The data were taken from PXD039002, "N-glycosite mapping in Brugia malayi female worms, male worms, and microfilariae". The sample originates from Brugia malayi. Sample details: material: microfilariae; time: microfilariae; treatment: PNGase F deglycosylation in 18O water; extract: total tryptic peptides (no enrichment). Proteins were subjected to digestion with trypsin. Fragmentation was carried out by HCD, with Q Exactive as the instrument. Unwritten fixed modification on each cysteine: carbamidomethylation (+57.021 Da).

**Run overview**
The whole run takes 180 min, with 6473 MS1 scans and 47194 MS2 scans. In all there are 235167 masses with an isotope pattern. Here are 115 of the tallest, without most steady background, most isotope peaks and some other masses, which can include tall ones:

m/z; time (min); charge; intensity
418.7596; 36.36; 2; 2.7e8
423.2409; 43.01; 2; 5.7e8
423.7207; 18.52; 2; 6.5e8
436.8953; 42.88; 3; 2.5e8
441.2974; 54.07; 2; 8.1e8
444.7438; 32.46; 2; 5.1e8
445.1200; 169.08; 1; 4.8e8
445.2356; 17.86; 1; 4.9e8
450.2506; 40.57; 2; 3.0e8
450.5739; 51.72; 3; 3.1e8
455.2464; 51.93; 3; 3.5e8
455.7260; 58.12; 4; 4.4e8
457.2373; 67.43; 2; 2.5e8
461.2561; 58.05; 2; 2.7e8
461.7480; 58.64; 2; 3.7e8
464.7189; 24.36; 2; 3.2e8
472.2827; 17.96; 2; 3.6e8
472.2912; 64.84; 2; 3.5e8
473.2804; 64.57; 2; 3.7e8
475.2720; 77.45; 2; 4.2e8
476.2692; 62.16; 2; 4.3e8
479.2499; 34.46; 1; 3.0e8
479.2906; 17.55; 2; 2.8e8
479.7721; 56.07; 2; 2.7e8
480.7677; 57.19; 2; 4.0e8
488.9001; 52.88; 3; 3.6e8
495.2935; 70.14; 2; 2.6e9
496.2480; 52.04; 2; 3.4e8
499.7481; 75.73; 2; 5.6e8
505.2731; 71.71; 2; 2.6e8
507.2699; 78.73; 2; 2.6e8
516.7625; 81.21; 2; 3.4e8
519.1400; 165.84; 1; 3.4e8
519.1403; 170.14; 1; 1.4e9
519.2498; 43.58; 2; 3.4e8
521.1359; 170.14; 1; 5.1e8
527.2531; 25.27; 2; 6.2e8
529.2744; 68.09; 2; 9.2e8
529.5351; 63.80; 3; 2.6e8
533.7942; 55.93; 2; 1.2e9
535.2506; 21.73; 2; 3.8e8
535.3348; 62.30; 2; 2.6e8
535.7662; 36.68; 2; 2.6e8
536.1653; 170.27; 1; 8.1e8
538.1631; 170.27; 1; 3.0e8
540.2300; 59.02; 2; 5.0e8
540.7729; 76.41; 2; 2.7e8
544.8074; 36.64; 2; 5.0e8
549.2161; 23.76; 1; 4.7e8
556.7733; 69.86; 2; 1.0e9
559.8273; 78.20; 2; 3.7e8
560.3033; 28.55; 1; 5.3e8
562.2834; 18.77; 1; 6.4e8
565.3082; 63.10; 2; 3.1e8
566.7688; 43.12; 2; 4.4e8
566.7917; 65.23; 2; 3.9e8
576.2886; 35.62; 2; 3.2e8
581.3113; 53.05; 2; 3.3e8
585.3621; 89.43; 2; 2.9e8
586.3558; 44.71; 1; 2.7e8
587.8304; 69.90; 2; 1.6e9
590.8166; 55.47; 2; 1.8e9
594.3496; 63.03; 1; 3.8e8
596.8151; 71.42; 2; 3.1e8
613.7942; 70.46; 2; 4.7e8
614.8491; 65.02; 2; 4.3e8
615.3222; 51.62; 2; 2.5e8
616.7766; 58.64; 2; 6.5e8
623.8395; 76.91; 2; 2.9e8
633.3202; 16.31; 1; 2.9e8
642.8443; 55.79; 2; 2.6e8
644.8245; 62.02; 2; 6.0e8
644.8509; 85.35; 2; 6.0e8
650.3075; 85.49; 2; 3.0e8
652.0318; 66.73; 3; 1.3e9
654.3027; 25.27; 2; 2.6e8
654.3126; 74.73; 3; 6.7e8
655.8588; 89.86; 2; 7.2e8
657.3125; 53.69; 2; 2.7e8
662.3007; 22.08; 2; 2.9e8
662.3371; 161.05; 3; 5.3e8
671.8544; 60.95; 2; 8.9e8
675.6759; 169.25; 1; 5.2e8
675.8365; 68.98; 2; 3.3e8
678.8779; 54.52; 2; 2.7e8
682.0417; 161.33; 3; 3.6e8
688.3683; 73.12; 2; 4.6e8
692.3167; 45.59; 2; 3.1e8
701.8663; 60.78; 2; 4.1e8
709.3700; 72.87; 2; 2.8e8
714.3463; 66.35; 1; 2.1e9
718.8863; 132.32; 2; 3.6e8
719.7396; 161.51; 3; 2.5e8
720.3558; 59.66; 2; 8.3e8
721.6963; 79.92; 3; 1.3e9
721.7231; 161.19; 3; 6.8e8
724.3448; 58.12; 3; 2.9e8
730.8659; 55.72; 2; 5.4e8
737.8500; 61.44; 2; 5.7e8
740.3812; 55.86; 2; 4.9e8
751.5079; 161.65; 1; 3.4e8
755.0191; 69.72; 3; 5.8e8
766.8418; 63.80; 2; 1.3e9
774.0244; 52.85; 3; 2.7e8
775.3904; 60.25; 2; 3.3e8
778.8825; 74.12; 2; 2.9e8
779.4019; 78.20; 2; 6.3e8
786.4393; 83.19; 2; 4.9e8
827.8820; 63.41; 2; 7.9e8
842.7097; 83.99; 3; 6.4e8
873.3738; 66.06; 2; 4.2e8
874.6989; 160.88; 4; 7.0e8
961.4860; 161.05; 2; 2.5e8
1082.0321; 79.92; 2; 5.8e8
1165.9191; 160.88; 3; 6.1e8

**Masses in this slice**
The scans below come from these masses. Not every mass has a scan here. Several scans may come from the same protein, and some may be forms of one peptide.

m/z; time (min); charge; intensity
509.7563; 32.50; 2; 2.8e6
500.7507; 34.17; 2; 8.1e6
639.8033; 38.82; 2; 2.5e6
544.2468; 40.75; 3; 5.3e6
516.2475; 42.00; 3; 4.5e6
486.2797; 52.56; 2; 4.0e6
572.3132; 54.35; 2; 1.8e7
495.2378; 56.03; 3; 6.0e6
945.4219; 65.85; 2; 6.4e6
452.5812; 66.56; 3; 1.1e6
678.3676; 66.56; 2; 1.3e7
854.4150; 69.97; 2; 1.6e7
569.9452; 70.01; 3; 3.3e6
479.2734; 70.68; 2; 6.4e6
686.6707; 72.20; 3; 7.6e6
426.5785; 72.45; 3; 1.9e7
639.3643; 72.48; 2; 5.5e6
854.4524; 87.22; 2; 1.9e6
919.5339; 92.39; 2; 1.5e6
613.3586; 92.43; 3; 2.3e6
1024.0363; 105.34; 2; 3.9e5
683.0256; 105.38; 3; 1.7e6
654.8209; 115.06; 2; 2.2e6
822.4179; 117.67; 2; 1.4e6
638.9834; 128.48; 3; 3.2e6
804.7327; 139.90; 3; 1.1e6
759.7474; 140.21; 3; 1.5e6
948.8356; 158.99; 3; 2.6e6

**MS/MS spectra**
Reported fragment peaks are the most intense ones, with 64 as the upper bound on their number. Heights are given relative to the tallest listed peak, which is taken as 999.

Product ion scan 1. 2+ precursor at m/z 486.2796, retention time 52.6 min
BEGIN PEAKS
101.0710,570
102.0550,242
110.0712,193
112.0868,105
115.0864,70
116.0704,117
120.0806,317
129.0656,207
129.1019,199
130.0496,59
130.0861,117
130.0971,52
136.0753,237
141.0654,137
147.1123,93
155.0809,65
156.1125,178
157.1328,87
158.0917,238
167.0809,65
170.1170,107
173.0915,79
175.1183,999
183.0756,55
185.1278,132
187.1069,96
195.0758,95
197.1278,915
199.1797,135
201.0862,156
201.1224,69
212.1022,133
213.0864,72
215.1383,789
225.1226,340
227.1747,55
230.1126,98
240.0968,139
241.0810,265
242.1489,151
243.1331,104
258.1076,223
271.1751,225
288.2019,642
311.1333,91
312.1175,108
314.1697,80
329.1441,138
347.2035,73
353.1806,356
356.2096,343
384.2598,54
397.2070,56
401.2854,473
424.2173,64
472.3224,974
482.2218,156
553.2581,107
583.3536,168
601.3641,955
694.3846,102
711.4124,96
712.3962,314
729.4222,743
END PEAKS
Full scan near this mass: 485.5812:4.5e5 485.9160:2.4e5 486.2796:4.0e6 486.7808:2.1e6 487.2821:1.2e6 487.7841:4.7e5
Sequence: ELQEALLR (prob. 0.98)
Protein: Bm7212 (bma-cand-1, A0A0K0JRD2)
Peak annotations: Imm-Q 101.0710 | a1 102.0550 | Imm-R-17 112.0868 | internal AL-28 157.1328 | y1-17 158.0917 | internal EA-28 173.0915 | y1 175.1183 | internal EA-18 183.0756 | internal AL 185.1278 | internal LL-28 199.1797 | internal EA 201.0862 | a2 215.1383 | b2-18 225.1226 | internal LL 227.1747 | internal QE-28 230.1126 | internal QE-18 240.0968 | internal LQ 242.1489 | b2 243.1331 | internal QE 258.1076 | y2-17 271.1751 | y2 288.2019 | internal QEA-18 311.1333 | internal EAL 314.1697 | internal QEA 329.1441 | b3-18 353.1806 | y6-18^2 356.2096 | y3-17 384.2598 | y3 401.2854 | y4 472.3224 | b4-18 482.2218 | b5-18 553.2581 | y5-18 583.3536 | y5 601.3641 | y6-18 711.4124 | y6-17 712.3962 | y6 729.4222

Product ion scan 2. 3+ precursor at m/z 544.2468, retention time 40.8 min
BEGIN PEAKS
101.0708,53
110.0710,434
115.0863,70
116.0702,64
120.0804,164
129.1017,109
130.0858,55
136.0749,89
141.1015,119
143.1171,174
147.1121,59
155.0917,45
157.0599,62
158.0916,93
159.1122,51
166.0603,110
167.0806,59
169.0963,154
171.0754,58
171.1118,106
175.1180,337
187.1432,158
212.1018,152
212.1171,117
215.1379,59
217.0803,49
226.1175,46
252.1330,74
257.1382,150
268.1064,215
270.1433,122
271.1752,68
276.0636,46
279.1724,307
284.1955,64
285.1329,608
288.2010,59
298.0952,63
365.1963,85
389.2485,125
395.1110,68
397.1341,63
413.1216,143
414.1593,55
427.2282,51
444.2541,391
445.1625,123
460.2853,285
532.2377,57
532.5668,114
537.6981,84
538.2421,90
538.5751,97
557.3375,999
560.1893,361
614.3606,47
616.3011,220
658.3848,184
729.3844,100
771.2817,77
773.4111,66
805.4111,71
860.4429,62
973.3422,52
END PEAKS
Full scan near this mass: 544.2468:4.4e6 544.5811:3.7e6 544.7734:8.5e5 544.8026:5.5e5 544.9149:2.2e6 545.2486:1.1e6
Sequence: FHCDPNSDTPATIR (prob. 0.99)
Protein: UNC-52/Perlecan, putative (Bm8494, A0A4E9FES7)
Peak annotations: Imm-H 110.0710 | Imm-F 120.0804 | internal PA-28 141.1015 | y1-17 158.0916 | internal PA 169.0963 | y1 175.1180 | internal TI-28 187.1432 | internal PN 212.1018 | internal TI 215.1379 | internal DT 217.0803 | internal TPA-18 252.1330 | a2 257.1382 | internal TPA 270.1433 | y2-17 271.1752 | internal CD 276.0636 | y5^2 279.1724 | b2 285.1329 | y2 288.2010 | internal HC 298.0952 | y3 389.2485 | internal HCD 413.1216 | internal DPNS 414.1593 | b3 445.1625 | y4 460.2853 | b9^2 537.6981 | precursor-18^3 538.2421 | precursor-18^3 13C 538.5751 | y5 557.3375 | b4 560.1893 | y6 658.3848 | b6 771.2817 | y7 773.4111 | y8 860.4429 | b8 973.3422

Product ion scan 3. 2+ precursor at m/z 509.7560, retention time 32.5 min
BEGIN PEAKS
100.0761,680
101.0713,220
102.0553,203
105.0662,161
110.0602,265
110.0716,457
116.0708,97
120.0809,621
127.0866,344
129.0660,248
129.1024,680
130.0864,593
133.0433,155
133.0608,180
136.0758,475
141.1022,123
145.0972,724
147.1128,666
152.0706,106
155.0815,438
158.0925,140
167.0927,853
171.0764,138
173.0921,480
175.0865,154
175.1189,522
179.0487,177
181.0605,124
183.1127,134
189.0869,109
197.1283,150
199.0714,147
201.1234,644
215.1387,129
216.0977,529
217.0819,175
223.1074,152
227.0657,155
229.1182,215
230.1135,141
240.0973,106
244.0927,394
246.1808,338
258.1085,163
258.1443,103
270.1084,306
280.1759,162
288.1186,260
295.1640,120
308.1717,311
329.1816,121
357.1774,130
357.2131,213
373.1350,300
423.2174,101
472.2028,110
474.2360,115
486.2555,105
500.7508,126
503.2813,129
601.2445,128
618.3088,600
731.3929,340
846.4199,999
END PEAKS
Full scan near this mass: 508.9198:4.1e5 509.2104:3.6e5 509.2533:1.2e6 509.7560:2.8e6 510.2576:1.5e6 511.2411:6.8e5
Sequence: ATDIDQEVK (prob. 0.98)
Protein: Bm7212 (bma-cand-1, A0A0K0JRD2)
Peak annotations: Imm-Q 101.0713 | Imm-E 102.0553 | y1-18 129.1024 | y1-17 130.0864 | a2 145.0972 | y1 147.1128 | b2-18 155.0815 | b2 173.0921 | y2 246.1808 | b3-18 270.1084 | b3 288.1186 | internal IDQ 357.1774 | y3-18 357.2131 | internal DQE 373.1350 | internal DIDQ 472.2028 | y8^2 474.2360 | y4-17 486.2555 | precursor-18^2 500.7508 | y4 503.2813 | y5 618.3088 | y6 731.3929 | y7 846.4199

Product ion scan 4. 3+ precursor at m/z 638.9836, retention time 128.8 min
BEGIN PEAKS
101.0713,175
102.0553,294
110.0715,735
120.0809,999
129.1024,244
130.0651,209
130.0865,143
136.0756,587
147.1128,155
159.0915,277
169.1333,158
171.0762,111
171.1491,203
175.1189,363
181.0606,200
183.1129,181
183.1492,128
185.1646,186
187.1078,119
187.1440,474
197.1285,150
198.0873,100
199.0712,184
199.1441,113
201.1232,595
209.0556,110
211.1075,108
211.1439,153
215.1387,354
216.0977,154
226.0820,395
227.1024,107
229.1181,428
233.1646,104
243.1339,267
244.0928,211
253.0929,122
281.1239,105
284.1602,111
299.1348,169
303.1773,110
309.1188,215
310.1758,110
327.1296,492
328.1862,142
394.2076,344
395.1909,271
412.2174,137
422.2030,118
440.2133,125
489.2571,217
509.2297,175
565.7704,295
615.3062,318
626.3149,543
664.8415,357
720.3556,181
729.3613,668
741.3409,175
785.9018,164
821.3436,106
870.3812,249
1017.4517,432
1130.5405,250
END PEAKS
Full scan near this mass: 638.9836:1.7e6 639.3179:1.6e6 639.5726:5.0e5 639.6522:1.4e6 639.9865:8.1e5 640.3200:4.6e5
Sequence: ENTIEVVLFEDHWQR (prob. 0.99)
Protein: UNC-52/Perlecan, putative (Bm8494, A0A4E9FES7)
Peak annotations: Imm-Q 101.0713 | a1 102.0553 | Imm-H 110.0715 | Imm-F 120.0809 | Imm-W 159.0915 | internal VV-28 171.1491 | y1 175.1189 | internal TI-28 187.1440 | internal TI-18 197.1285 | internal VV 199.1441 | internal EV-28 201.1232 | internal EV-18 211.1075 | internal TI 215.1387 | a2 216.0977 | b2-18 226.0820 | internal EV 229.1181 | internal IE 243.1339 | b2 244.0928 | internal DH 253.0929 | y2 303.1773 | internal EVV-18 310.1758 | b3-18 327.1296 | internal EVV 328.1862 | b4-18 440.2133 | y3 489.2571 | y7^2 509.2297 | y8^2 565.7704 | y9^2 615.3062 | y4 626.3149 | y10^2 664.8415 | y11-18^2 720.3556 | y11^2 729.3613 | y5 741.3409 | y12^2 785.9018 | y6 870.3812 | y7 1017.4517 | y8 1130.5405

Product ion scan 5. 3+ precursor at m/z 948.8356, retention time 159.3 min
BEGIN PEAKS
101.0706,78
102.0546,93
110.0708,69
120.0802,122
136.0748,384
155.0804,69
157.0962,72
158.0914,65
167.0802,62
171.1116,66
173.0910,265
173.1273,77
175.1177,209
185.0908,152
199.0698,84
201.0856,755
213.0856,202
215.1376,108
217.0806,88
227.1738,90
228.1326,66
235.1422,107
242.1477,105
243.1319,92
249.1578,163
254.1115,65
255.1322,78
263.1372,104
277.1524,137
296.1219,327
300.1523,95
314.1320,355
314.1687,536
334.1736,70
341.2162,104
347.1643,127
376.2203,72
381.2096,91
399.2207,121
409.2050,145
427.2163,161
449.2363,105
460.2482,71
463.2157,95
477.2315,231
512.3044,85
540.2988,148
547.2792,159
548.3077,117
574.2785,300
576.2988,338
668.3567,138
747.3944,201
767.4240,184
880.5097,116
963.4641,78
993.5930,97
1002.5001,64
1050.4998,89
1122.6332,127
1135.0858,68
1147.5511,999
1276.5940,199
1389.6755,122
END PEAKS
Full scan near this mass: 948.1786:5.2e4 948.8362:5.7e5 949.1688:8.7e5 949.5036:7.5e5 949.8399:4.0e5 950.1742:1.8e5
Sequence: AEIYVPDTIIQVLLEPSSESISLGDR (prob. 0.99)
Protein: UNC-52/Perlecan, putative (Bm8494, A0A4E9FES7)
Peak annotations: Imm-Q 101.0706 | Imm-E 102.0546 | Imm-Y 136.0748 | internal PS-28 157.0962 | y1-17 158.0914 | internal PS-18 167.0802 | internal LG 171.1116 | a2 173.0910 | y1 175.1177 | internal PS 185.0908 | internal DT-18 199.0698 | b2 201.0856 | internal PD 213.0856 | internal TI 215.1376 | internal DT 217.0806 | internal II 227.1738 | internal QV 228.1326 | internal YV-28 235.1422 | internal IQ 242.1477 | internal EI 243.1319 | internal IY-28 249.1578 | internal YV 263.1372 | internal IY 277.1524 | internal PDT-18 296.1219 | internal PDT 314.1320 | b3 314.1687 | internal IQV 341.2162 | y3 347.1643 | internal IYV 376.2203 | internal PDTI 427.2163 | a4 449.2363 | y4 460.2482 | b4 477.2315 | internal PDTII 540.2988 | y5 547.2792 | a5 548.3077 | y11^2 574.2785 | b5 576.2988 | internal PDTIIQ 668.3567 | y7 747.3944 | y9 963.4641 | b9 1002.5001 | y10 1050.4998 | y21^2 1135.0858 | y11 1147.5511 | y12 1276.5940 | y13 1389.6755

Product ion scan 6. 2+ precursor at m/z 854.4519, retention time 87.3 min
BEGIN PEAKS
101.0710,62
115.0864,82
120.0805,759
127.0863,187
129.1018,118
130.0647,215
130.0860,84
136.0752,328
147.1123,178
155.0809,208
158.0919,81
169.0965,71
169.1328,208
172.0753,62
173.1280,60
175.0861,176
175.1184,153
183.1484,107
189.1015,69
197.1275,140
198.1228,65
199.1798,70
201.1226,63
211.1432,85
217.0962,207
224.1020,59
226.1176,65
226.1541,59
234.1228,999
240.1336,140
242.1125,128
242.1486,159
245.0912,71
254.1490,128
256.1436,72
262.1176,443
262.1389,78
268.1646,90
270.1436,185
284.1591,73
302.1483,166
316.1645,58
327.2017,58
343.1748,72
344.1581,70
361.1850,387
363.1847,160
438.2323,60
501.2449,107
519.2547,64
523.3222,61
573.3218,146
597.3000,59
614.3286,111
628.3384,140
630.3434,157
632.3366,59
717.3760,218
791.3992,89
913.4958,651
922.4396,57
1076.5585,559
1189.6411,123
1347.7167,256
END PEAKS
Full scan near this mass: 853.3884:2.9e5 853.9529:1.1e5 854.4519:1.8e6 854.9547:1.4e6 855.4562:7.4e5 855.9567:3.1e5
Sequence: NFVGTIYPVSGPLTDK (prob. 0.99)
Protein: Endoribonuclease (Bma-endu-1, A0A4E9F1E2)
Peak annotations: Imm-F 120.0805 | internal GP-28 127.0863 | y1-18 129.1018 | y1-17 130.0860 | Imm-Y 136.0752 | y1 147.1123 | internal GP 155.0809 | internal PV-28 169.1328 | internal PL-28 183.1484 | internal PV 197.1275 | internal PL 211.1432 | internal SGP-18 224.1020 | a2 234.1228 | internal SGP 242.1125 | b2-17 245.0912 | b2 262.1176 | y2 262.1389 | internal GPL 268.1646 | internal PVS 284.1591 | b3-18 343.1748 | b3-17 344.1581 | b3 361.1850 | y3 363.1847 | internal PVSGP 438.2323 | b5-18 501.2449 | b5 519.2547 | y5 573.3218 | b6-18 614.3286 | y6 630.3434 | b6 632.3366 | y7 717.3760 | y9 913.4958 | y10 1076.5585 | y11 1189.6411 | y13 1347.7167

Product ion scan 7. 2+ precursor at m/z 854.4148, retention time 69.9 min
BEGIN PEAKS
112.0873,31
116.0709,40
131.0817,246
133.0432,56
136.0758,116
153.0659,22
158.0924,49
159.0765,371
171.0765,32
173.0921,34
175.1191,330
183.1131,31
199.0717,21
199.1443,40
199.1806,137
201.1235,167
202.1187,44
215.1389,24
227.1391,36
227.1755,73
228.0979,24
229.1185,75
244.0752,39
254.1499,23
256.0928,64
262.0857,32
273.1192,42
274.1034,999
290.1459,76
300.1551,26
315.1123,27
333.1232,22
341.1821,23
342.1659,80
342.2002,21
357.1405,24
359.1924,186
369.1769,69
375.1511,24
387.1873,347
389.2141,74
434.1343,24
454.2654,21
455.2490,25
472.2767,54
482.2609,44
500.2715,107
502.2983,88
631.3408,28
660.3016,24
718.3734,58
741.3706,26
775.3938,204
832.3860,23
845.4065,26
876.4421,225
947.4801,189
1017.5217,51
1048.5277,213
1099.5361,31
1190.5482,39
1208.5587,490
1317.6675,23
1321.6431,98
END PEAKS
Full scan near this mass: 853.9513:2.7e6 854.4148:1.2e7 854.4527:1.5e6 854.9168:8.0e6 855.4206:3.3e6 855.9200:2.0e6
Sequence: SADLICTATGSEIVDR (prob. 0.99)
Protein: UNC-52/Perlecan, putative (Bm8494, A0A4E9FES7)
Peak annotations: Imm-R-17 112.0873 | a2 131.0817 | Imm-C(cam) 133.0432 | y1-17 158.0924 | b2 159.0765 | internal TA 173.0921 | y1 175.1191 | internal LI-28 199.1806 | internal DL-28 201.1235 | internal LI 227.1755 | internal DL 229.1185 | internal CT-18 244.0752 | b3-18 256.0928 | internal CT 262.0857 | y2-17 273.1192 | b3 274.1034 | y2 290.1459 | internal ADL 300.1551 | internal CTA-18 315.1123 | internal CTA 333.1232 | internal DLI 342.2002 | a4 359.1924 | b4-18 369.1769 | internal TGSE 375.1511 | b4 387.1873 | y3 389.2141 | a5 472.2767 | b5-18 482.2609 | b5 500.2715 | y4 502.2983 | y5 631.3408 | b6 660.3016 | y6 718.3734 | y7 775.3938 | b8 832.3860 | precursor-18^2 845.4065 | y8 876.4421 | y9 947.4801 | y10 1048.5277 | y11-18 1190.5482 | y11 1208.5587 | y12 1321.6431

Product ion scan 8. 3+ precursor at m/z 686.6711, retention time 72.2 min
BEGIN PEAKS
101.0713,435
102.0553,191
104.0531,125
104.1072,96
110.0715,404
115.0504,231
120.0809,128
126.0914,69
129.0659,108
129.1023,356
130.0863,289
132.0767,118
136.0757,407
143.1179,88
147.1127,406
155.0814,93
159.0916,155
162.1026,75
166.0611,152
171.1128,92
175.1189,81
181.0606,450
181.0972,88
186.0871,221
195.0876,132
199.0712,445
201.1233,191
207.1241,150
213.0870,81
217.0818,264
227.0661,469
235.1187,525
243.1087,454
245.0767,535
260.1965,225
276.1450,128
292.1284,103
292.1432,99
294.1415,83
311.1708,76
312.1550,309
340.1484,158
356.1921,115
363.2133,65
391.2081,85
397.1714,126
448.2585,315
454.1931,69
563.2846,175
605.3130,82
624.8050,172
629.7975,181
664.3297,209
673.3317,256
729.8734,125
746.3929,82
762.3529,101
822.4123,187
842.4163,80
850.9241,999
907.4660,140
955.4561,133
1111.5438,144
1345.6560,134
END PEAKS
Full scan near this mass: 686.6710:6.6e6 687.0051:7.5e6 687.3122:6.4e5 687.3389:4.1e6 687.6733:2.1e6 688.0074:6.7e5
Sequence: EDIGGQLPHGVYQTDGMLK (prob. 0.99)
Protein: UNC-52/Perlecan, putative (Bm8494, A0A4E9FES7)
Peak annotations: Imm-Q 101.0713 | a1 102.0553 | Imm-M 104.0531 | Imm-H 110.0715 | internal GG 115.0504 | y1-18 129.1023 | y1-17 130.0863 | Imm-Y 136.0757 | internal IG-28 143.1179 | y1 147.1127 | internal IG 171.1128 | internal GQ 186.0871 | internal HG 195.0876 | internal PH-28 207.1241 | a2 217.0818 | b2-18 227.0661 | internal PH 235.1187 | internal GGQ 243.1087 | b2 245.0767 | y2 260.1965 | internal YQ 292.1284 | b3-18 340.1484 | internal IGGQ 356.1921 | internal PHGV 391.2081 | b4-18 397.1714 | y4 448.2585 | b5-18 454.1931 | y5 563.2846 | y17^3 605.3130 | y11^2 624.8050 | y6 664.3297 | y12^2 673.3317 | y13^2 729.8734 | y15^2 822.4123 | y16-17^2 842.4163 | y16^2 850.9241 | y17^2 907.4660 | y8 955.4561 | y10 1111.5438 | y12 1345.6560

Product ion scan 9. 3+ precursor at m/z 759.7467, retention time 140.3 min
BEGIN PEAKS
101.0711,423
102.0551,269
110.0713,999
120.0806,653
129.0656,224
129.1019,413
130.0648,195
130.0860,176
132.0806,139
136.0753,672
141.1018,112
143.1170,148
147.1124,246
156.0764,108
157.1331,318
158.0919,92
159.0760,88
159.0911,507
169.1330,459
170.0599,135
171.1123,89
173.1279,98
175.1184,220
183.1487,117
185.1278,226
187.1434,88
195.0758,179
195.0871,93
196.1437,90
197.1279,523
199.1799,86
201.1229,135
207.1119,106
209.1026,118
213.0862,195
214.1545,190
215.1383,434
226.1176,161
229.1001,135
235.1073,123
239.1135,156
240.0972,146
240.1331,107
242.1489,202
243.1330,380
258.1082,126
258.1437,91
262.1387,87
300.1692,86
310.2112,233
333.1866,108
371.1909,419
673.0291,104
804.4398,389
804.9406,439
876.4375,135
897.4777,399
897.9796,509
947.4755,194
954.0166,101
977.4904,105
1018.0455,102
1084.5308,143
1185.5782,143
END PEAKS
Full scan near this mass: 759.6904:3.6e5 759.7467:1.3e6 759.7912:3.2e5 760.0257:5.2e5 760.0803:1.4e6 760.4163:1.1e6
Sequence: IEQIWPVLITHATAIEEGTR (prob. 0.99)
Protein: Bm7212 (bma-cand-1, A0A0K0JRD2)
Peak annotations: Imm-Q 101.0711 | Imm-E 102.0551 | Imm-H 110.0713 | y1-17 158.0919 | Imm-W 159.0911 | y1 175.1184 | a2 215.1383 | b2 243.1330 | internal PVL 310.2112 | y3 333.1866 | b3 371.1909 | y15^2 804.4398 | y15^2 13C 804.9406 | y8 876.4375 | y16^2 897.4777 | y16^2 13C 897.9796 | y9 947.4755 | y17^2 954.0166 | y18^2 1018.0455 | y10 1084.5308 | y11 1185.5782

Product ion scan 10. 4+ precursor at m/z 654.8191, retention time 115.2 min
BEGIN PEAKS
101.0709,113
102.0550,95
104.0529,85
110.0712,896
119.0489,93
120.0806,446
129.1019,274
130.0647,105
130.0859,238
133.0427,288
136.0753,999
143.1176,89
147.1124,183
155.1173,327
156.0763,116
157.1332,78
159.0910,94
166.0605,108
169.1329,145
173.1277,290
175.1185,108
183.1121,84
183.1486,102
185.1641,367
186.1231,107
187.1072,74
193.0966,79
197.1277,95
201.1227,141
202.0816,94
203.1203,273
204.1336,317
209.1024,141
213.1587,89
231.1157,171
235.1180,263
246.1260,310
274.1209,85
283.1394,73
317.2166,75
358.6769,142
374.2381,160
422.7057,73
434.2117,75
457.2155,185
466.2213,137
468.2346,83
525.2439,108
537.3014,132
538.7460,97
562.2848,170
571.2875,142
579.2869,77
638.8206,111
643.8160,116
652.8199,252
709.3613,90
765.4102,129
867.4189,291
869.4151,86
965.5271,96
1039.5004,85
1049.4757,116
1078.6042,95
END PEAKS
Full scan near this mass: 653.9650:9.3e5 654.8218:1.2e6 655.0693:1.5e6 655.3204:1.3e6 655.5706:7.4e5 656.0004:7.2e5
Sequence: IPHAQLEHAGSYICTASNEYGIGK (prob. 0.90)
Protein: UNC-52/Perlecan, putative (Bm8494, A0A4E9FES7)
Peak annotations: Imm-Q 101.0709 | Imm-E 102.0550 | Imm-H 110.0712 | y1-18 129.1019 | y1-17 130.0859 | Imm-C(cam) 133.0427 | Imm-Y 136.0753 | y1 147.1124 | a2 183.1486 | y2-18 186.1231 | y2-17 187.1072 | y2 204.1336 | y3 317.2166 | y4 374.2381 | y8^2 434.2117 | y5 537.3014 | b11-18^2 562.2848 | b11^2 571.2875 | b12-18^2 643.8160 | b12^2 652.8199 | b13^2 709.3613 | y8 867.4189 | y10 1039.5004

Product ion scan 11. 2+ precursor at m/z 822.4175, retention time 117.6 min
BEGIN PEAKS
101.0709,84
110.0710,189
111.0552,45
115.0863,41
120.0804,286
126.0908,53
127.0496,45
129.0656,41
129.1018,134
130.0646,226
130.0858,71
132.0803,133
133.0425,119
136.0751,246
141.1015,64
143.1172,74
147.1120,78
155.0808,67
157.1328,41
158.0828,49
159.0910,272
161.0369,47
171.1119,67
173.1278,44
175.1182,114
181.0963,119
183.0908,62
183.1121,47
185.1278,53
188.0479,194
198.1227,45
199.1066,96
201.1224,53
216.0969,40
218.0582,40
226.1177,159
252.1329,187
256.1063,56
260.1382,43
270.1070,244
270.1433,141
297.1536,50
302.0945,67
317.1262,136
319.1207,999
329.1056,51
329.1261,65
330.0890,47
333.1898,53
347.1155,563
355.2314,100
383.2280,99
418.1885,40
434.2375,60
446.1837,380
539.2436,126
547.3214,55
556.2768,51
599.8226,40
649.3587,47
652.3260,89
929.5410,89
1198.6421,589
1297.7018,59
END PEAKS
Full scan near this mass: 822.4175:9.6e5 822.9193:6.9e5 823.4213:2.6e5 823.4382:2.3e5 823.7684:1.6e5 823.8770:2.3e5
Sequence: CWVPGDPTAILTWK (prob. 0.99)
Protein: UNC-52/Perlecan, putative (Bm8494, A0A4E9FES7)
Peak annotations: y1-18 129.1018 | y1-17 130.0858 | a1 133.0425 | y1 147.1120 | internal PG 155.0808 | internal AI-28 157.1328 | Imm-W 159.0910 | internal PT-28 171.1119 | internal PT-18 181.0963 | internal AI 185.1278 | internal PT 199.1066 | internal PTA-18 252.1329 | internal PGD 270.1070 | internal PTA 270.1433 | a2 319.1207 | b2-18 329.1056 | y2 333.1898 | b2 347.1155 | internal PTAI 383.2280 | a3 418.1885 | y3 434.2375 | b3 446.1837 | internal PGDPTA 539.2436 | y4 547.3214 | y11^2 599.8226 | y12^2 649.3587 | y8 929.5410 | y11 1198.6421 | y12 1297.7018

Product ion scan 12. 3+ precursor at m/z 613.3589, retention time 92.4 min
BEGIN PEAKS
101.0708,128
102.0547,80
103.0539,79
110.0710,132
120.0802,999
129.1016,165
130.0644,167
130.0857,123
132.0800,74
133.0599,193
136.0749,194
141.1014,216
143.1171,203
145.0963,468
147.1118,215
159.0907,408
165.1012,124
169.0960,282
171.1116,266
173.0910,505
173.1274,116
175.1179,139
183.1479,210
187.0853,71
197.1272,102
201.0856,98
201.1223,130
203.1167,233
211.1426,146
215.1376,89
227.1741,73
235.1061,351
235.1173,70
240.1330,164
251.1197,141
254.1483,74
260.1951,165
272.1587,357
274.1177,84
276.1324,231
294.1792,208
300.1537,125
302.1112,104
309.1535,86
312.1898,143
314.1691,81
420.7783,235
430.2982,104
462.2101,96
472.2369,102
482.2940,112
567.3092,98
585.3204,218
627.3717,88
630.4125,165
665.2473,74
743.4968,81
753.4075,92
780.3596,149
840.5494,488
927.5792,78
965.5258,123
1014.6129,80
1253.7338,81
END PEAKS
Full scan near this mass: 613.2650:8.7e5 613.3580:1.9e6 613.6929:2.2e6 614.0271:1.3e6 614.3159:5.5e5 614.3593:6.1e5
Sequence: TAVAELPAASSPLTVAVIK (prob. 0.99)
Protein: Bm7212 (bma-cand-1, A0A0K0JRD2)
Peak annotations: Imm-E 102.0547 | y1-18 129.1016 | y1-17 130.0857 | a2 145.0963 | y1 147.1118 | b2 173.0910 | internal PAA 240.1330 | b3-18 254.1483 | y2 260.1951 | b3 272.1587 | internal PLT-18 294.1792 | internal VAE 300.1537 | internal PLT 312.1898 | internal AEL 314.1691 | y8^2 420.7783 | y4 430.2982 | b5 472.2369 | internal PLTVA 482.2940 | b6-18 567.3092 | b6 585.3204 | y13^2 627.3717 | y6 630.4125 | y7 743.4968 | b8 753.4075 | y8 840.5494 | y9 927.5792 | y10 1014.6129 | y13 1253.7338

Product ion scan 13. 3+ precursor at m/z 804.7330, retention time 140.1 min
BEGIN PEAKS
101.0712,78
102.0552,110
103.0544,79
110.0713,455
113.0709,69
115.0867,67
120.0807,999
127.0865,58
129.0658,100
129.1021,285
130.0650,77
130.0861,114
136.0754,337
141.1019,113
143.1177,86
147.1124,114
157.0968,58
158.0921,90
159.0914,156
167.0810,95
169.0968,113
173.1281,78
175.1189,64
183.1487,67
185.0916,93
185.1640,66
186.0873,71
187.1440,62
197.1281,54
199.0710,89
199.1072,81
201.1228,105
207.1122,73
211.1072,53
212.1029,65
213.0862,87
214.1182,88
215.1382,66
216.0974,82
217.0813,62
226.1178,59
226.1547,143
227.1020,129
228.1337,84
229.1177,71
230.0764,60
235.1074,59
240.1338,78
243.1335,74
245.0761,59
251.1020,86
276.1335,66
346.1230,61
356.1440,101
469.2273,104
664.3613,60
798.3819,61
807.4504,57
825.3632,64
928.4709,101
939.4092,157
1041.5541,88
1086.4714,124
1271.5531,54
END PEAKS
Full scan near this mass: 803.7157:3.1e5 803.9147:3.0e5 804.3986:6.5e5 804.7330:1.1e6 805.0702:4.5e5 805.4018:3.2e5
Sequence: FSPKPEELLVNAFNTTSEEMK with an M+1 precursor (prob. 0.90)
Protein: Bm7212 (bma-cand-1, A0A0K0JRD2)
Peak annotations: Imm-E 102.0552 | Imm-F 120.0807 | y1-18 129.1021 | y1-17 130.0861 | y1 147.1124 | a2 207.1122 | b2 235.1074 | internal SEE 346.1230 | internal PEE 356.1440 | internal PEEL 469.2273 | precursor-18^3 798.3819 | y7 825.3632 | b8 928.4709 | y8 939.4092 | b9 1041.5541 | y9 1086.4714 | y11 1271.5531

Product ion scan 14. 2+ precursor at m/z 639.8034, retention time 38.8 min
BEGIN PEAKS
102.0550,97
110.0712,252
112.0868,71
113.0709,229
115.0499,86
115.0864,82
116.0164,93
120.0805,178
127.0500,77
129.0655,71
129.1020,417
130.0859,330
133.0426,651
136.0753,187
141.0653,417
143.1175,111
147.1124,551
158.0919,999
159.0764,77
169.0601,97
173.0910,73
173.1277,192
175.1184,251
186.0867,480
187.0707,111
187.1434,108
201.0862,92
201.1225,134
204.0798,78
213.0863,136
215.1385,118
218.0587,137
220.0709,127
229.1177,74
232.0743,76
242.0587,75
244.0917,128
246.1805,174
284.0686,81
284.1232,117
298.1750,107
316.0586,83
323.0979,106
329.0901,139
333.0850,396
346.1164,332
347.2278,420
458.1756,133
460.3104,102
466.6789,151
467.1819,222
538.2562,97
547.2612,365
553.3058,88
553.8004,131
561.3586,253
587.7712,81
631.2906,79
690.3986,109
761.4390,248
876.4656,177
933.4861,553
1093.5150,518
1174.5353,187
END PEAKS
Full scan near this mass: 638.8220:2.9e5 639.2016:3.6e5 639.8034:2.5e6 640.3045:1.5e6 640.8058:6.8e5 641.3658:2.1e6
Sequence: NACGDAETITVK (prob. 0.99)
Protein: Bm7212 (bma-cand-1, A0A0K0JRD2)
Peak annotations: Imm-E 102.0550 | y1-18 129.1020 | y1-17 130.0859 | Imm-C(cam) 133.0426 | y1 147.1124 | a2 158.0919 | internal DA-28 159.0764 | b2-17 169.0601 | internal AE-28 173.0910 | internal TV-28 173.1277 | b2 186.0867 | internal DA 187.0707 | internal TI-28 187.1434 | internal AE 201.0862 | internal TV 201.1225 | internal AC-28 204.0798 | internal TI 215.1385 | internal CG 218.0587 | internal AC 232.0743 | internal GDA 244.0917 | y2 246.1805 | b3-17 329.0901 | internal CGD 333.0850 | b3 346.1164 | y3 347.2278 | y4 460.3104 | y10-18^2 538.2562 | y10^2 547.2612 | y5 561.3586 | precursor-17^2 631.2906 | y6 690.3986 | y7 761.4390 | y8 876.4656 | y9 933.4861 | y10 1093.5150

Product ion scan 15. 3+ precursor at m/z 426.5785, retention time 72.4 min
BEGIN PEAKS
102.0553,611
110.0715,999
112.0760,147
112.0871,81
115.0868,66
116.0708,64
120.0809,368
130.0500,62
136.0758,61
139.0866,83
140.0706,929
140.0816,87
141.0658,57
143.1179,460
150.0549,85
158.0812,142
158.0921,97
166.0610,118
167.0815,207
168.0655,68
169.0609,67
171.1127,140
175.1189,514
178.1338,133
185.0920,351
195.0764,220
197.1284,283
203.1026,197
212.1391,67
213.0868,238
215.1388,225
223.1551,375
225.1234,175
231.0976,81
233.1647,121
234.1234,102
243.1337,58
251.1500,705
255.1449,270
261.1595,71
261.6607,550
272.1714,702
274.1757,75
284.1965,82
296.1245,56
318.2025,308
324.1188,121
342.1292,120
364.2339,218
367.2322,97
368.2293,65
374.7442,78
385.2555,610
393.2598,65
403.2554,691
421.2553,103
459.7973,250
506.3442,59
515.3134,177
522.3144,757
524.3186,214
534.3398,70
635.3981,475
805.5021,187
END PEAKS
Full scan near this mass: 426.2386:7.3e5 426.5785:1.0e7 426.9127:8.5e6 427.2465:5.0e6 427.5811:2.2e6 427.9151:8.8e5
Sequence: ETELGILHLPR (prob. 0.99)
Protein: UNC-52/Perlecan, putative (Bm8494, A0A4E9FES7)
Peak annotations: a1 102.0553 | Imm-H 110.0715 | Imm-R-17 112.0871 | internal LG-28 143.1179 | y1-17 158.0921 | internal LG 171.1127 | y1 175.1189 | a2 203.1026 | b2-18 213.0868 | internal EL-28 215.1388 | internal LH-28 223.1551 | internal EL-18 225.1234 | b2 231.0976 | internal EL 243.1337 | internal LH 251.1500 | y2-17 255.1449 | y4^2 261.6607 | y2 272.1714 | internal LGI 284.1965 | y5^2 318.2025 | b3-18 342.1292 | internal ILH 364.2339 | y3-17 368.2293 | y6^2 374.7442 | y3 385.2555 | y7^2 403.2554 | internal GILH 421.2553 | y8^2 459.7973 | y9-18^2 515.3134 | y4 522.3144 | y9^2 524.3186 | y5 635.3981 | y7 805.5021

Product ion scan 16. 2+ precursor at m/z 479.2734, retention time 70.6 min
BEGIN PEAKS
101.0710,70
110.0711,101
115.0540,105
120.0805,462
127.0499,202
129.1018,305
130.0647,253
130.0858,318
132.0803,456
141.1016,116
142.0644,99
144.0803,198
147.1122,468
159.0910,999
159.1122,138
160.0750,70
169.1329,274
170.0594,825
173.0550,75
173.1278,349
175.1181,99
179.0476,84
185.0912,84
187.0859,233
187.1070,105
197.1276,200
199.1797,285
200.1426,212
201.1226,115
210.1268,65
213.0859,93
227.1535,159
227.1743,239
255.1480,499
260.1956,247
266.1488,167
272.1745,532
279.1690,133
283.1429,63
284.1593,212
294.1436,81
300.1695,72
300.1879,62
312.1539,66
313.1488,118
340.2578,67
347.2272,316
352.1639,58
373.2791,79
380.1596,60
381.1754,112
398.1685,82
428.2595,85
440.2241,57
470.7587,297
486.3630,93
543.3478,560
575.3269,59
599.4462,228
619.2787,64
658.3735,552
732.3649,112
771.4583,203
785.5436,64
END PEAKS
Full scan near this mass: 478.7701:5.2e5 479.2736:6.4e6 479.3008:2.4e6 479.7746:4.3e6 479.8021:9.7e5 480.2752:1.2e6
Sequence: WIDPVSLK (prob. 0.99)
Protein: Endoribonuclease (Bma-endu-1, A0A4E9F1E2)
Peak annotations: y1-18 129.1018 | y1-17 130.0858 | y1 147.1122 | Imm-W 159.0910 | y2 260.1956 | internal PVS-18 266.1488 | y5^2 272.1745 | internal PVS 284.1593 | b2 300.1695 | internal VSL 300.1879 | internal DPV 312.1539 | y3 347.2272 | precursor-17^2 470.7587 | y5 543.3478 | y6 658.3735 | y7 771.4583

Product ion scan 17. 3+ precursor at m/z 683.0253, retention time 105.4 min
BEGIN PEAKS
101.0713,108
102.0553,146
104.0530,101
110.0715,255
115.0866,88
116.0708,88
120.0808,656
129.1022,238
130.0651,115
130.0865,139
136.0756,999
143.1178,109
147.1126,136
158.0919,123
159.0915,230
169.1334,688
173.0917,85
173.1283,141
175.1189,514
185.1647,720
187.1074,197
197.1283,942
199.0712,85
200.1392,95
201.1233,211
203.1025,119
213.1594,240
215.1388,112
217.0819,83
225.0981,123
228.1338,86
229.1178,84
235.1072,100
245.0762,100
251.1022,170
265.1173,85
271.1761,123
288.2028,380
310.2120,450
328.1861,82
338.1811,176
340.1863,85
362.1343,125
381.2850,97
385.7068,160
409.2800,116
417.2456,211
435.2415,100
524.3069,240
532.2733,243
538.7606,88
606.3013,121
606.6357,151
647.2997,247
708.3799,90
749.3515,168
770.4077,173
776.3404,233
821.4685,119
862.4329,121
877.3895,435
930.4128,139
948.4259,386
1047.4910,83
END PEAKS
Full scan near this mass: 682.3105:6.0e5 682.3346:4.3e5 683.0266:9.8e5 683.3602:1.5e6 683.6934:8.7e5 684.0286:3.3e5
Sequence: LVPVLVDYTVATEDDELR (prob. 0.99)
Protein: Bm7212 (bma-cand-1, A0A0K0JRD2)
Peak annotations: Imm-E 102.0553 | Imm-Y 136.0756 | y1-17 158.0919 | internal VP-28 169.1334 | internal AT 173.0917 | internal TV-28 173.1283 | y1 175.1189 | a2 185.1647 | internal VP 197.1283 | internal TV 201.1233 | b2 213.1594 | internal ED-28 217.0819 | internal ED 245.0762 | internal YT 265.1173 | y2-17 271.1761 | y2 288.2028 | b3 310.2120 | internal LVD 328.1861 | a4 381.2850 | b4 409.2800 | y3 417.2456 | internal PVLVD 524.3069 | y4 532.2733 | y5 647.2997 | y6 776.3404 | y7 877.3895 | y8-18 930.4128 | y8 948.4259 | y9 1047.4910

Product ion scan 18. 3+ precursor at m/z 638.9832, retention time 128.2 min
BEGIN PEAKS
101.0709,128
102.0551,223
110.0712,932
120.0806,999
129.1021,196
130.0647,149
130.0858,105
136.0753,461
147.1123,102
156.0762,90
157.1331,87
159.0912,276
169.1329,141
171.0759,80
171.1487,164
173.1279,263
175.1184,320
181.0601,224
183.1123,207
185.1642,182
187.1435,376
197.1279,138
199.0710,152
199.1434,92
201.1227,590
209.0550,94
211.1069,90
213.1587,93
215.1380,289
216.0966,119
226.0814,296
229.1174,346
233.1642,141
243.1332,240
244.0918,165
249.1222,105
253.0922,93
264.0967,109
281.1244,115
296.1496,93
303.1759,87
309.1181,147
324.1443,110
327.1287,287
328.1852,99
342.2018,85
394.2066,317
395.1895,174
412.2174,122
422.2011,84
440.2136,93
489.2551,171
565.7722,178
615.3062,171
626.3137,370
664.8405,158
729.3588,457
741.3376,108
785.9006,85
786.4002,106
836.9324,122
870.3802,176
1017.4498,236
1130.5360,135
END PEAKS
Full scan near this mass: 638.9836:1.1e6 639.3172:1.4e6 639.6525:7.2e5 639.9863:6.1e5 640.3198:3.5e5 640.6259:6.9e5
Same precursor as scan 4. Shared peaks include scan 4's y6, y7, y8, y8^2, y9^2, y10^2, y11^2 and y12^2.
Sequence: ENTIEVVLFEDHWQR (prob. 0.99)
Protein: UNC-52/Perlecan, putative (Bm8494, A0A4E9FES7)
Peak annotations: Imm-Q 101.0709 | a1 102.0551 | Imm-H 110.0712 | Imm-F 120.0806 | Imm-W 159.0912 | internal VV-28 171.1487 | y1 175.1184 | internal VL-28 185.1642 | internal TI-28 187.1435 | internal TI-18 197.1279 | internal VV 199.1434 | internal EV-28 201.1227 | internal EV-18 211.1069 | internal VL 213.1587 | internal TI 215.1380 | a2 216.0966 | b2-18 226.0814 | internal EV 229.1174 | internal IE 243.1332 | b2 244.0918 | internal DH 253.0922 | internal HW-28 296.1496 | y2 303.1759 | internal HW 324.1443 | b3-18 327.1287 | internal EVV 328.1852 | internal IEV 342.2018 | b4-18 440.2136 | y3 489.2551 | y8^2 565.7722 | y9^2 615.3062 | y4 626.3137 | y10^2 664.8405 | y11^2 729.3588 | y5 741.3376 | y12^2 785.9006 | y12^2 13C 786.4002 | y6 870.3802 | y7 1017.4498 | y8 1130.5360

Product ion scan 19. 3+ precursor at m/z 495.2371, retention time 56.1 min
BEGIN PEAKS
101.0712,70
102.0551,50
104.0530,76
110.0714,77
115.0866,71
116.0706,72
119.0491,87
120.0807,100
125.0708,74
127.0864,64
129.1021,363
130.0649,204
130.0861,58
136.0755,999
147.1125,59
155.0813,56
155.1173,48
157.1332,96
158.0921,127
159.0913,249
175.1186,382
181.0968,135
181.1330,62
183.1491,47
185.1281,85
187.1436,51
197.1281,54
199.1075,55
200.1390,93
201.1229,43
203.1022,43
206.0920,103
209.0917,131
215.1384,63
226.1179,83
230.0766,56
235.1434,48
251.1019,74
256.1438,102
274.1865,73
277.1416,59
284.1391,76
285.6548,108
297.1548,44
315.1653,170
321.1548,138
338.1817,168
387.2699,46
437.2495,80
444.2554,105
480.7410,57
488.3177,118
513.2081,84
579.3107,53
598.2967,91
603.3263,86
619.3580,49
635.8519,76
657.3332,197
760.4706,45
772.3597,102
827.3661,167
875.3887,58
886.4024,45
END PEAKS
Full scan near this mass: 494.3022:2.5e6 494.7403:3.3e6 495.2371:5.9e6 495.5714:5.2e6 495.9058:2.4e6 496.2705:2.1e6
Sequence: KADPWNDYGVYR (prob. 0.99)
Protein: UNC-52/Perlecan, putative (Bm8494, A0A4E9FES7)
Peak annotations: Imm-Y 136.0755 | y1-17 158.0921 | Imm-W 159.0913 | y1 175.1186 | b2 200.1390 | internal ND 230.0766 | internal PW-28 256.1438 | internal PW 284.1391 | b3-18 297.1548 | b3 315.1653 | y2-17 321.1548 | y2 338.1817 | y3 437.2495 | internal DPWN 513.2081 | b5 598.2967 | y5 657.3332 | y6 772.3597 | b7 827.3661 | y7 886.4024

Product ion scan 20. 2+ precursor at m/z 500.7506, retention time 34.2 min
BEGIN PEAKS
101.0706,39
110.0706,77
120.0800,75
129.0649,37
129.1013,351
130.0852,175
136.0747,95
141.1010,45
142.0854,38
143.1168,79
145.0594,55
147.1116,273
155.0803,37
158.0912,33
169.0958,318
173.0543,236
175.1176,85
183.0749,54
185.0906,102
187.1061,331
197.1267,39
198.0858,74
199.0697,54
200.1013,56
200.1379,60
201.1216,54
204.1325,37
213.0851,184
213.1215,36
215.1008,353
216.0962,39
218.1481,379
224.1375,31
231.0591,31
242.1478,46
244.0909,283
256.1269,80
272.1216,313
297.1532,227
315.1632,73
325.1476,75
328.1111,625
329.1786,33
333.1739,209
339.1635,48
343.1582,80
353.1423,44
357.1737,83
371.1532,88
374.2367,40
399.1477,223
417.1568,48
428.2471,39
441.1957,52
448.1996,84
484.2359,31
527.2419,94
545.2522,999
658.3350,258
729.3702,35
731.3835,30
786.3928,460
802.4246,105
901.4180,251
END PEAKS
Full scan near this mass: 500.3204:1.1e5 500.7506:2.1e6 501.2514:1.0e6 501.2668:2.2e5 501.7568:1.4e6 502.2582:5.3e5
Sequence: VDGALPDDAK (prob. 0.99)
Protein: UNC-52/Perlecan, putative (Bm8494, A0A4E9FES7)
Peak annotations: internal GA-28 101.0706 | internal GA 129.0649 | y1-18 129.1013 | y1-17 130.0852 | internal DG-28 145.0594 | y1 147.1116 | internal DG 173.0543 | internal PD-28 185.0906 | a2 187.1061 | y2-18 200.1379 | y2-17 201.1216 | internal PD 213.0851 | b2 215.1008 | y2 218.1481 | internal DD 231.0591 | internal GAL 242.1478 | internal DGA 244.0909 | b3 272.1216 | y3-18 315.1632 | b4-18 325.1476 | internal PDD 328.1111 | y3 333.1739 | b4 343.1582 | internal DGAL 357.1737 | internal PDDA 399.1477 | internal LPDD 441.1957 | y4 448.1996 | y5-18 527.2419 | y5 545.2522 | y6 658.3350 | y7 729.3702 | y8 786.3928 | y9 901.4180

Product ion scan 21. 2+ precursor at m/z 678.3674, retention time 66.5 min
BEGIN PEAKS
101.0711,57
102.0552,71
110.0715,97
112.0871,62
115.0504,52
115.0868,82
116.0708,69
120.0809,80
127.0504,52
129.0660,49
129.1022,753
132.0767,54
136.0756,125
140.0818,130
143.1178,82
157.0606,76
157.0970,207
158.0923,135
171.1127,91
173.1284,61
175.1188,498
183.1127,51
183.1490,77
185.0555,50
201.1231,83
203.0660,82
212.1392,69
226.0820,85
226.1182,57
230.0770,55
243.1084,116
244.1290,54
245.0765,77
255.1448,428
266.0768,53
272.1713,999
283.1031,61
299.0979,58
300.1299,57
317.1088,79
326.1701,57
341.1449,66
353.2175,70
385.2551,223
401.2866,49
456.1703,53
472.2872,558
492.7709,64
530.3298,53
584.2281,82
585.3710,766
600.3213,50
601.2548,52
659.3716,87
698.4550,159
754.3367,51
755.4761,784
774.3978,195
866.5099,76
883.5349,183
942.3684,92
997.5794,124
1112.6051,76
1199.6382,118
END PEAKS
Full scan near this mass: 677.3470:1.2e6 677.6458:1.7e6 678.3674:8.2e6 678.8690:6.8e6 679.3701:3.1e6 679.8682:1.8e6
Sequence: GVSDNQGILSIPR (prob. 0.99)
Protein: UNC-52/Perlecan, putative (Bm8494, A0A4E9FES7)
Peak annotations: Imm-Q 101.0711 | Imm-R-17 112.0871 | a2 129.1022 | internal GI-28 143.1178 | b2 157.0970 | y1-17 158.0923 | internal GI 171.1127 | internal LS-28 173.1284 | y1 175.1188 | internal LS-18 183.1127 | internal SD-18 185.0555 | internal LS 201.1231 | internal SD 203.0660 | b3-18 226.1182 | internal DN 230.0770 | internal NQ 243.1084 | b3 244.1290 | y2-17 255.1448 | y2 272.1713 | internal SDN-18 299.0979 | internal NQG 300.1299 | internal SDN 317.1088 | b4-18 341.1449 | y3 385.2551 | b5-17 456.1703 | y4 472.2872 | b6-17 584.2281 | y5 585.3710 | y11^2 600.3213 | b6 601.2548 | y6 698.4550 | b8-17 754.3367 | y7 755.4761 | y8-17 866.5099 | y8 883.5349 | y9 997.5794 | y10 1112.6051 | y11 1199.6382

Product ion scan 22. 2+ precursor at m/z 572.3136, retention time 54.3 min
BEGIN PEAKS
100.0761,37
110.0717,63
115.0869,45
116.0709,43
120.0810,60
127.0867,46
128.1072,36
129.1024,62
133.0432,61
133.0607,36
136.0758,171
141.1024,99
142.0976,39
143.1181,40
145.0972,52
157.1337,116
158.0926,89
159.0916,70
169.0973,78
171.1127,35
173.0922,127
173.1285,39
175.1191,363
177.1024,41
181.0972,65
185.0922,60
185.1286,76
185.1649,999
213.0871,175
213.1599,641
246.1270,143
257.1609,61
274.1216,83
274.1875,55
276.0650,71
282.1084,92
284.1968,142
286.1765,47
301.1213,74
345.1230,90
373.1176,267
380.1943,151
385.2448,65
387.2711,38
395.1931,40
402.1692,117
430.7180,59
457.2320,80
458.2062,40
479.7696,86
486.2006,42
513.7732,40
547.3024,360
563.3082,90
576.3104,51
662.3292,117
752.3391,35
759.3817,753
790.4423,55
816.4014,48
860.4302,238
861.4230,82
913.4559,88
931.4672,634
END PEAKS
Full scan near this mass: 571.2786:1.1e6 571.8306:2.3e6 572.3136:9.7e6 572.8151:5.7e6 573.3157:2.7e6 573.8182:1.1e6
Sequence: VLATPDCIVR (prob. 0.99)
Protein: UNC-52/Perlecan, putative (Bm8494, A0A4E9FES7)
Peak annotations: Imm-C(cam) 133.0432 | internal AT-28 145.0972 | internal LA-28 157.1337 | y1-17 158.0926 | internal AT 173.0922 | y1 175.1191 | internal PD-28 185.0922 | internal LA 185.1286 | a2 185.1649 | internal PD 213.0871 | b2 213.1599 | internal CI-28 246.1270 | y2-17 257.1609 | internal CI 274.1216 | y2 274.1875 | internal DC 276.0650 | b3 284.1968 | internal LAT 286.1765 | internal PDC 373.1176 | y6^2 380.1943 | b4 385.2448 | y3 387.2711 | y7^2 430.7180 | y8-18^2 457.2320 | internal PDCI 486.2006 | y9-18^2 513.7732 | y4 547.3024 | precursor-18^2 563.3082 | y5 662.3292 | y6 759.3817 | y7 860.4302 | y8-18 913.4559 | y8 931.4672

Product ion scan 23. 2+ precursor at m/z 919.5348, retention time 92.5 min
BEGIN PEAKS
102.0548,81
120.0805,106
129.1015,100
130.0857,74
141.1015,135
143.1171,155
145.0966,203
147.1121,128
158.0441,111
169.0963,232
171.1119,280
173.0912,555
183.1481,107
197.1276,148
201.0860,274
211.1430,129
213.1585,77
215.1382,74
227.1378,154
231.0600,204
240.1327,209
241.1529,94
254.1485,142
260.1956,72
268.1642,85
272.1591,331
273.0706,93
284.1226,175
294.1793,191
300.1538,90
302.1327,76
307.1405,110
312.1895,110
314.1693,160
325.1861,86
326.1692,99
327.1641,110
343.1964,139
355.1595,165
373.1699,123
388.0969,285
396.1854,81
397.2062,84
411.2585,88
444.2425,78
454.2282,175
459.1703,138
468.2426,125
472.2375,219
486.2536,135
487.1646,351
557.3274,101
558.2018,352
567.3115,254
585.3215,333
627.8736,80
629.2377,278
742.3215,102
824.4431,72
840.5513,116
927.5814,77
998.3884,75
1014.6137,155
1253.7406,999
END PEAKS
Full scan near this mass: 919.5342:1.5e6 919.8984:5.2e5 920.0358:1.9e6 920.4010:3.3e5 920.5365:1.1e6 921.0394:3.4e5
The same neutral mass as scan 12, at another charge and at about the same time. Shared peaks include that scan's b5, b6, y1, y2, y8, y9, y10 and y13.
Sequence: TAVAELPAASSPLTVAVIK (prob. 0.99)
Protein: Bm7212 (bma-cand-1, A0A0K0JRD2)
Peak annotations: Imm-E 102.0548 | y1-18 129.1015 | y1-17 130.0857 | a2 145.0966 | y1 147.1121 | b2 173.0912 | internal PAA 240.1327 | b3-18 254.1485 | y2 260.1956 | b3 272.1591 | internal PLT-18 294.1793 | internal VAE 300.1538 | internal PLT 312.1895 | internal AEL 314.1693 | b4-18 325.1861 | internal PAAS 327.1641 | b4 343.1964 | internal PLTV 411.2585 | a5 444.2425 | b5-18 454.2282 | b5 472.2375 | a6 557.3274 | b6-18 567.3115 | b6 585.3215 | b9 824.4431 | y8 840.5513 | y9 927.5814 | y10 1014.6137 | y13 1253.7406

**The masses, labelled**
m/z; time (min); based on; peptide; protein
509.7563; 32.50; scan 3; ATDIDQEVK; bma-cand-1
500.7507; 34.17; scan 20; VDGALPDDAK; UNC-52/Perlecan, putative (A0A4E9FES7)
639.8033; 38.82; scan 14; NACGDAETITVK; bma-cand-1
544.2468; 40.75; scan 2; FHCDPNSDTPATIR; UNC-52/Perlecan, putative (A0A4E9FES7)
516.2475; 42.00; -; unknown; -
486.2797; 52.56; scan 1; ELQEALLR; bma-cand-1
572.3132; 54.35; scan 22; VLATPDCIVR; UNC-52/Perlecan, putative (A0A4E9FES7)
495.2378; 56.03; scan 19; KADPWNDYGVYR; UNC-52/Perlecan, putative (A0A4E9FES7)
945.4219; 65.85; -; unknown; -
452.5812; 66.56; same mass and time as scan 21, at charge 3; GVSDNQGILSIPR; UNC-52/Perlecan, putative (A0A4E9FES7)
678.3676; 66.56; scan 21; GVSDNQGILSIPR; UNC-52/Perlecan, putative (A0A4E9FES7)
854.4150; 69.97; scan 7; SADLICTATGSEIVDR; UNC-52/Perlecan, putative (A0A4E9FES7)
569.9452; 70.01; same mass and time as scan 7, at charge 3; SADLICTATGSEIVDR; UNC-52/Perlecan, putative (A0A4E9FES7)
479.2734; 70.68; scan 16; WIDPVSLK; Bma-endu-1
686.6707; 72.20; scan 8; EDIGGQLPHGVYQTDGMLK; UNC-52/Perlecan, putative (A0A4E9FES7)
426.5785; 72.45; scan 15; ETELGILHLPR; UNC-52/Perlecan, putative (A0A4E9FES7)
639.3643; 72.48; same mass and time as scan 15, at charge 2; ETELGILHLPR; UNC-52/Perlecan, putative (A0A4E9FES7)
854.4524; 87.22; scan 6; NFVGTIYPVSGPLTDK; Bma-endu-1
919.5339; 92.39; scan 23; TAVAELPAASSPLTVAVIK; bma-cand-1
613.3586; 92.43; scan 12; TAVAELPAASSPLTVAVIK; bma-cand-1
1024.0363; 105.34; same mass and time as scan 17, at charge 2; LVPVLVDYTVATEDDELR; bma-cand-1
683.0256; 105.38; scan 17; LVPVLVDYTVATEDDELR; bma-cand-1
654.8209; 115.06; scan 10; IPHAQLEHAGSYICTASNEYGIGK; UNC-52/Perlecan, putative (A0A4E9FES7)
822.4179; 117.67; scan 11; CWVPGDPTAILTWK; UNC-52/Perlecan, putative (A0A4E9FES7)
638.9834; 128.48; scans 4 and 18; ENTIEVVLFEDHWQR; UNC-52/Perlecan, putative (A0A4E9FES7)
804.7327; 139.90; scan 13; FSPKPEELLVNAFNTTSEEMK with an M+1 precursor; bma-cand-1
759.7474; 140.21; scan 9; IEQIWPVLITHATAIEEGTR; bma-cand-1
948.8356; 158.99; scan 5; AEIYVPDTIIQVLLEPSSESISLGDR; UNC-52/Perlecan, putative (A0A4E9FES7)

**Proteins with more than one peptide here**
- Scans 1, 3, 9, 12, 13, 14, 17 and 23: 7 peptides of Bm7212 (bma-cand-1, A0A0K0JRD2). These scans cover residues 109-127, 172-179, 254-271, 428-439, 610-618, 890-910 and 971-990 of its 1273 residues.
- Scans 2, 4, 5, 7, 8, 10, 11, 15, 18, 19, 20, 21 and 22: 12 peptides of UNC-52/Perlecan, putative (Bm8494, A0A4E9FES7). These scans cover residues 357-366, 841-855, 1266-1308, 1342-1355, 1457-1469, 1909-1922, 2188-2203, 2209-2229, 2325-2336 and 2439-2464 of its 3391 residues.
- Scans 6 and 16: 2 peptides of Endoribonuclease (Bma-endu-1, A0A4E9F1E2). These scans cover residues 82-89 and 288-303 of its 310 residues.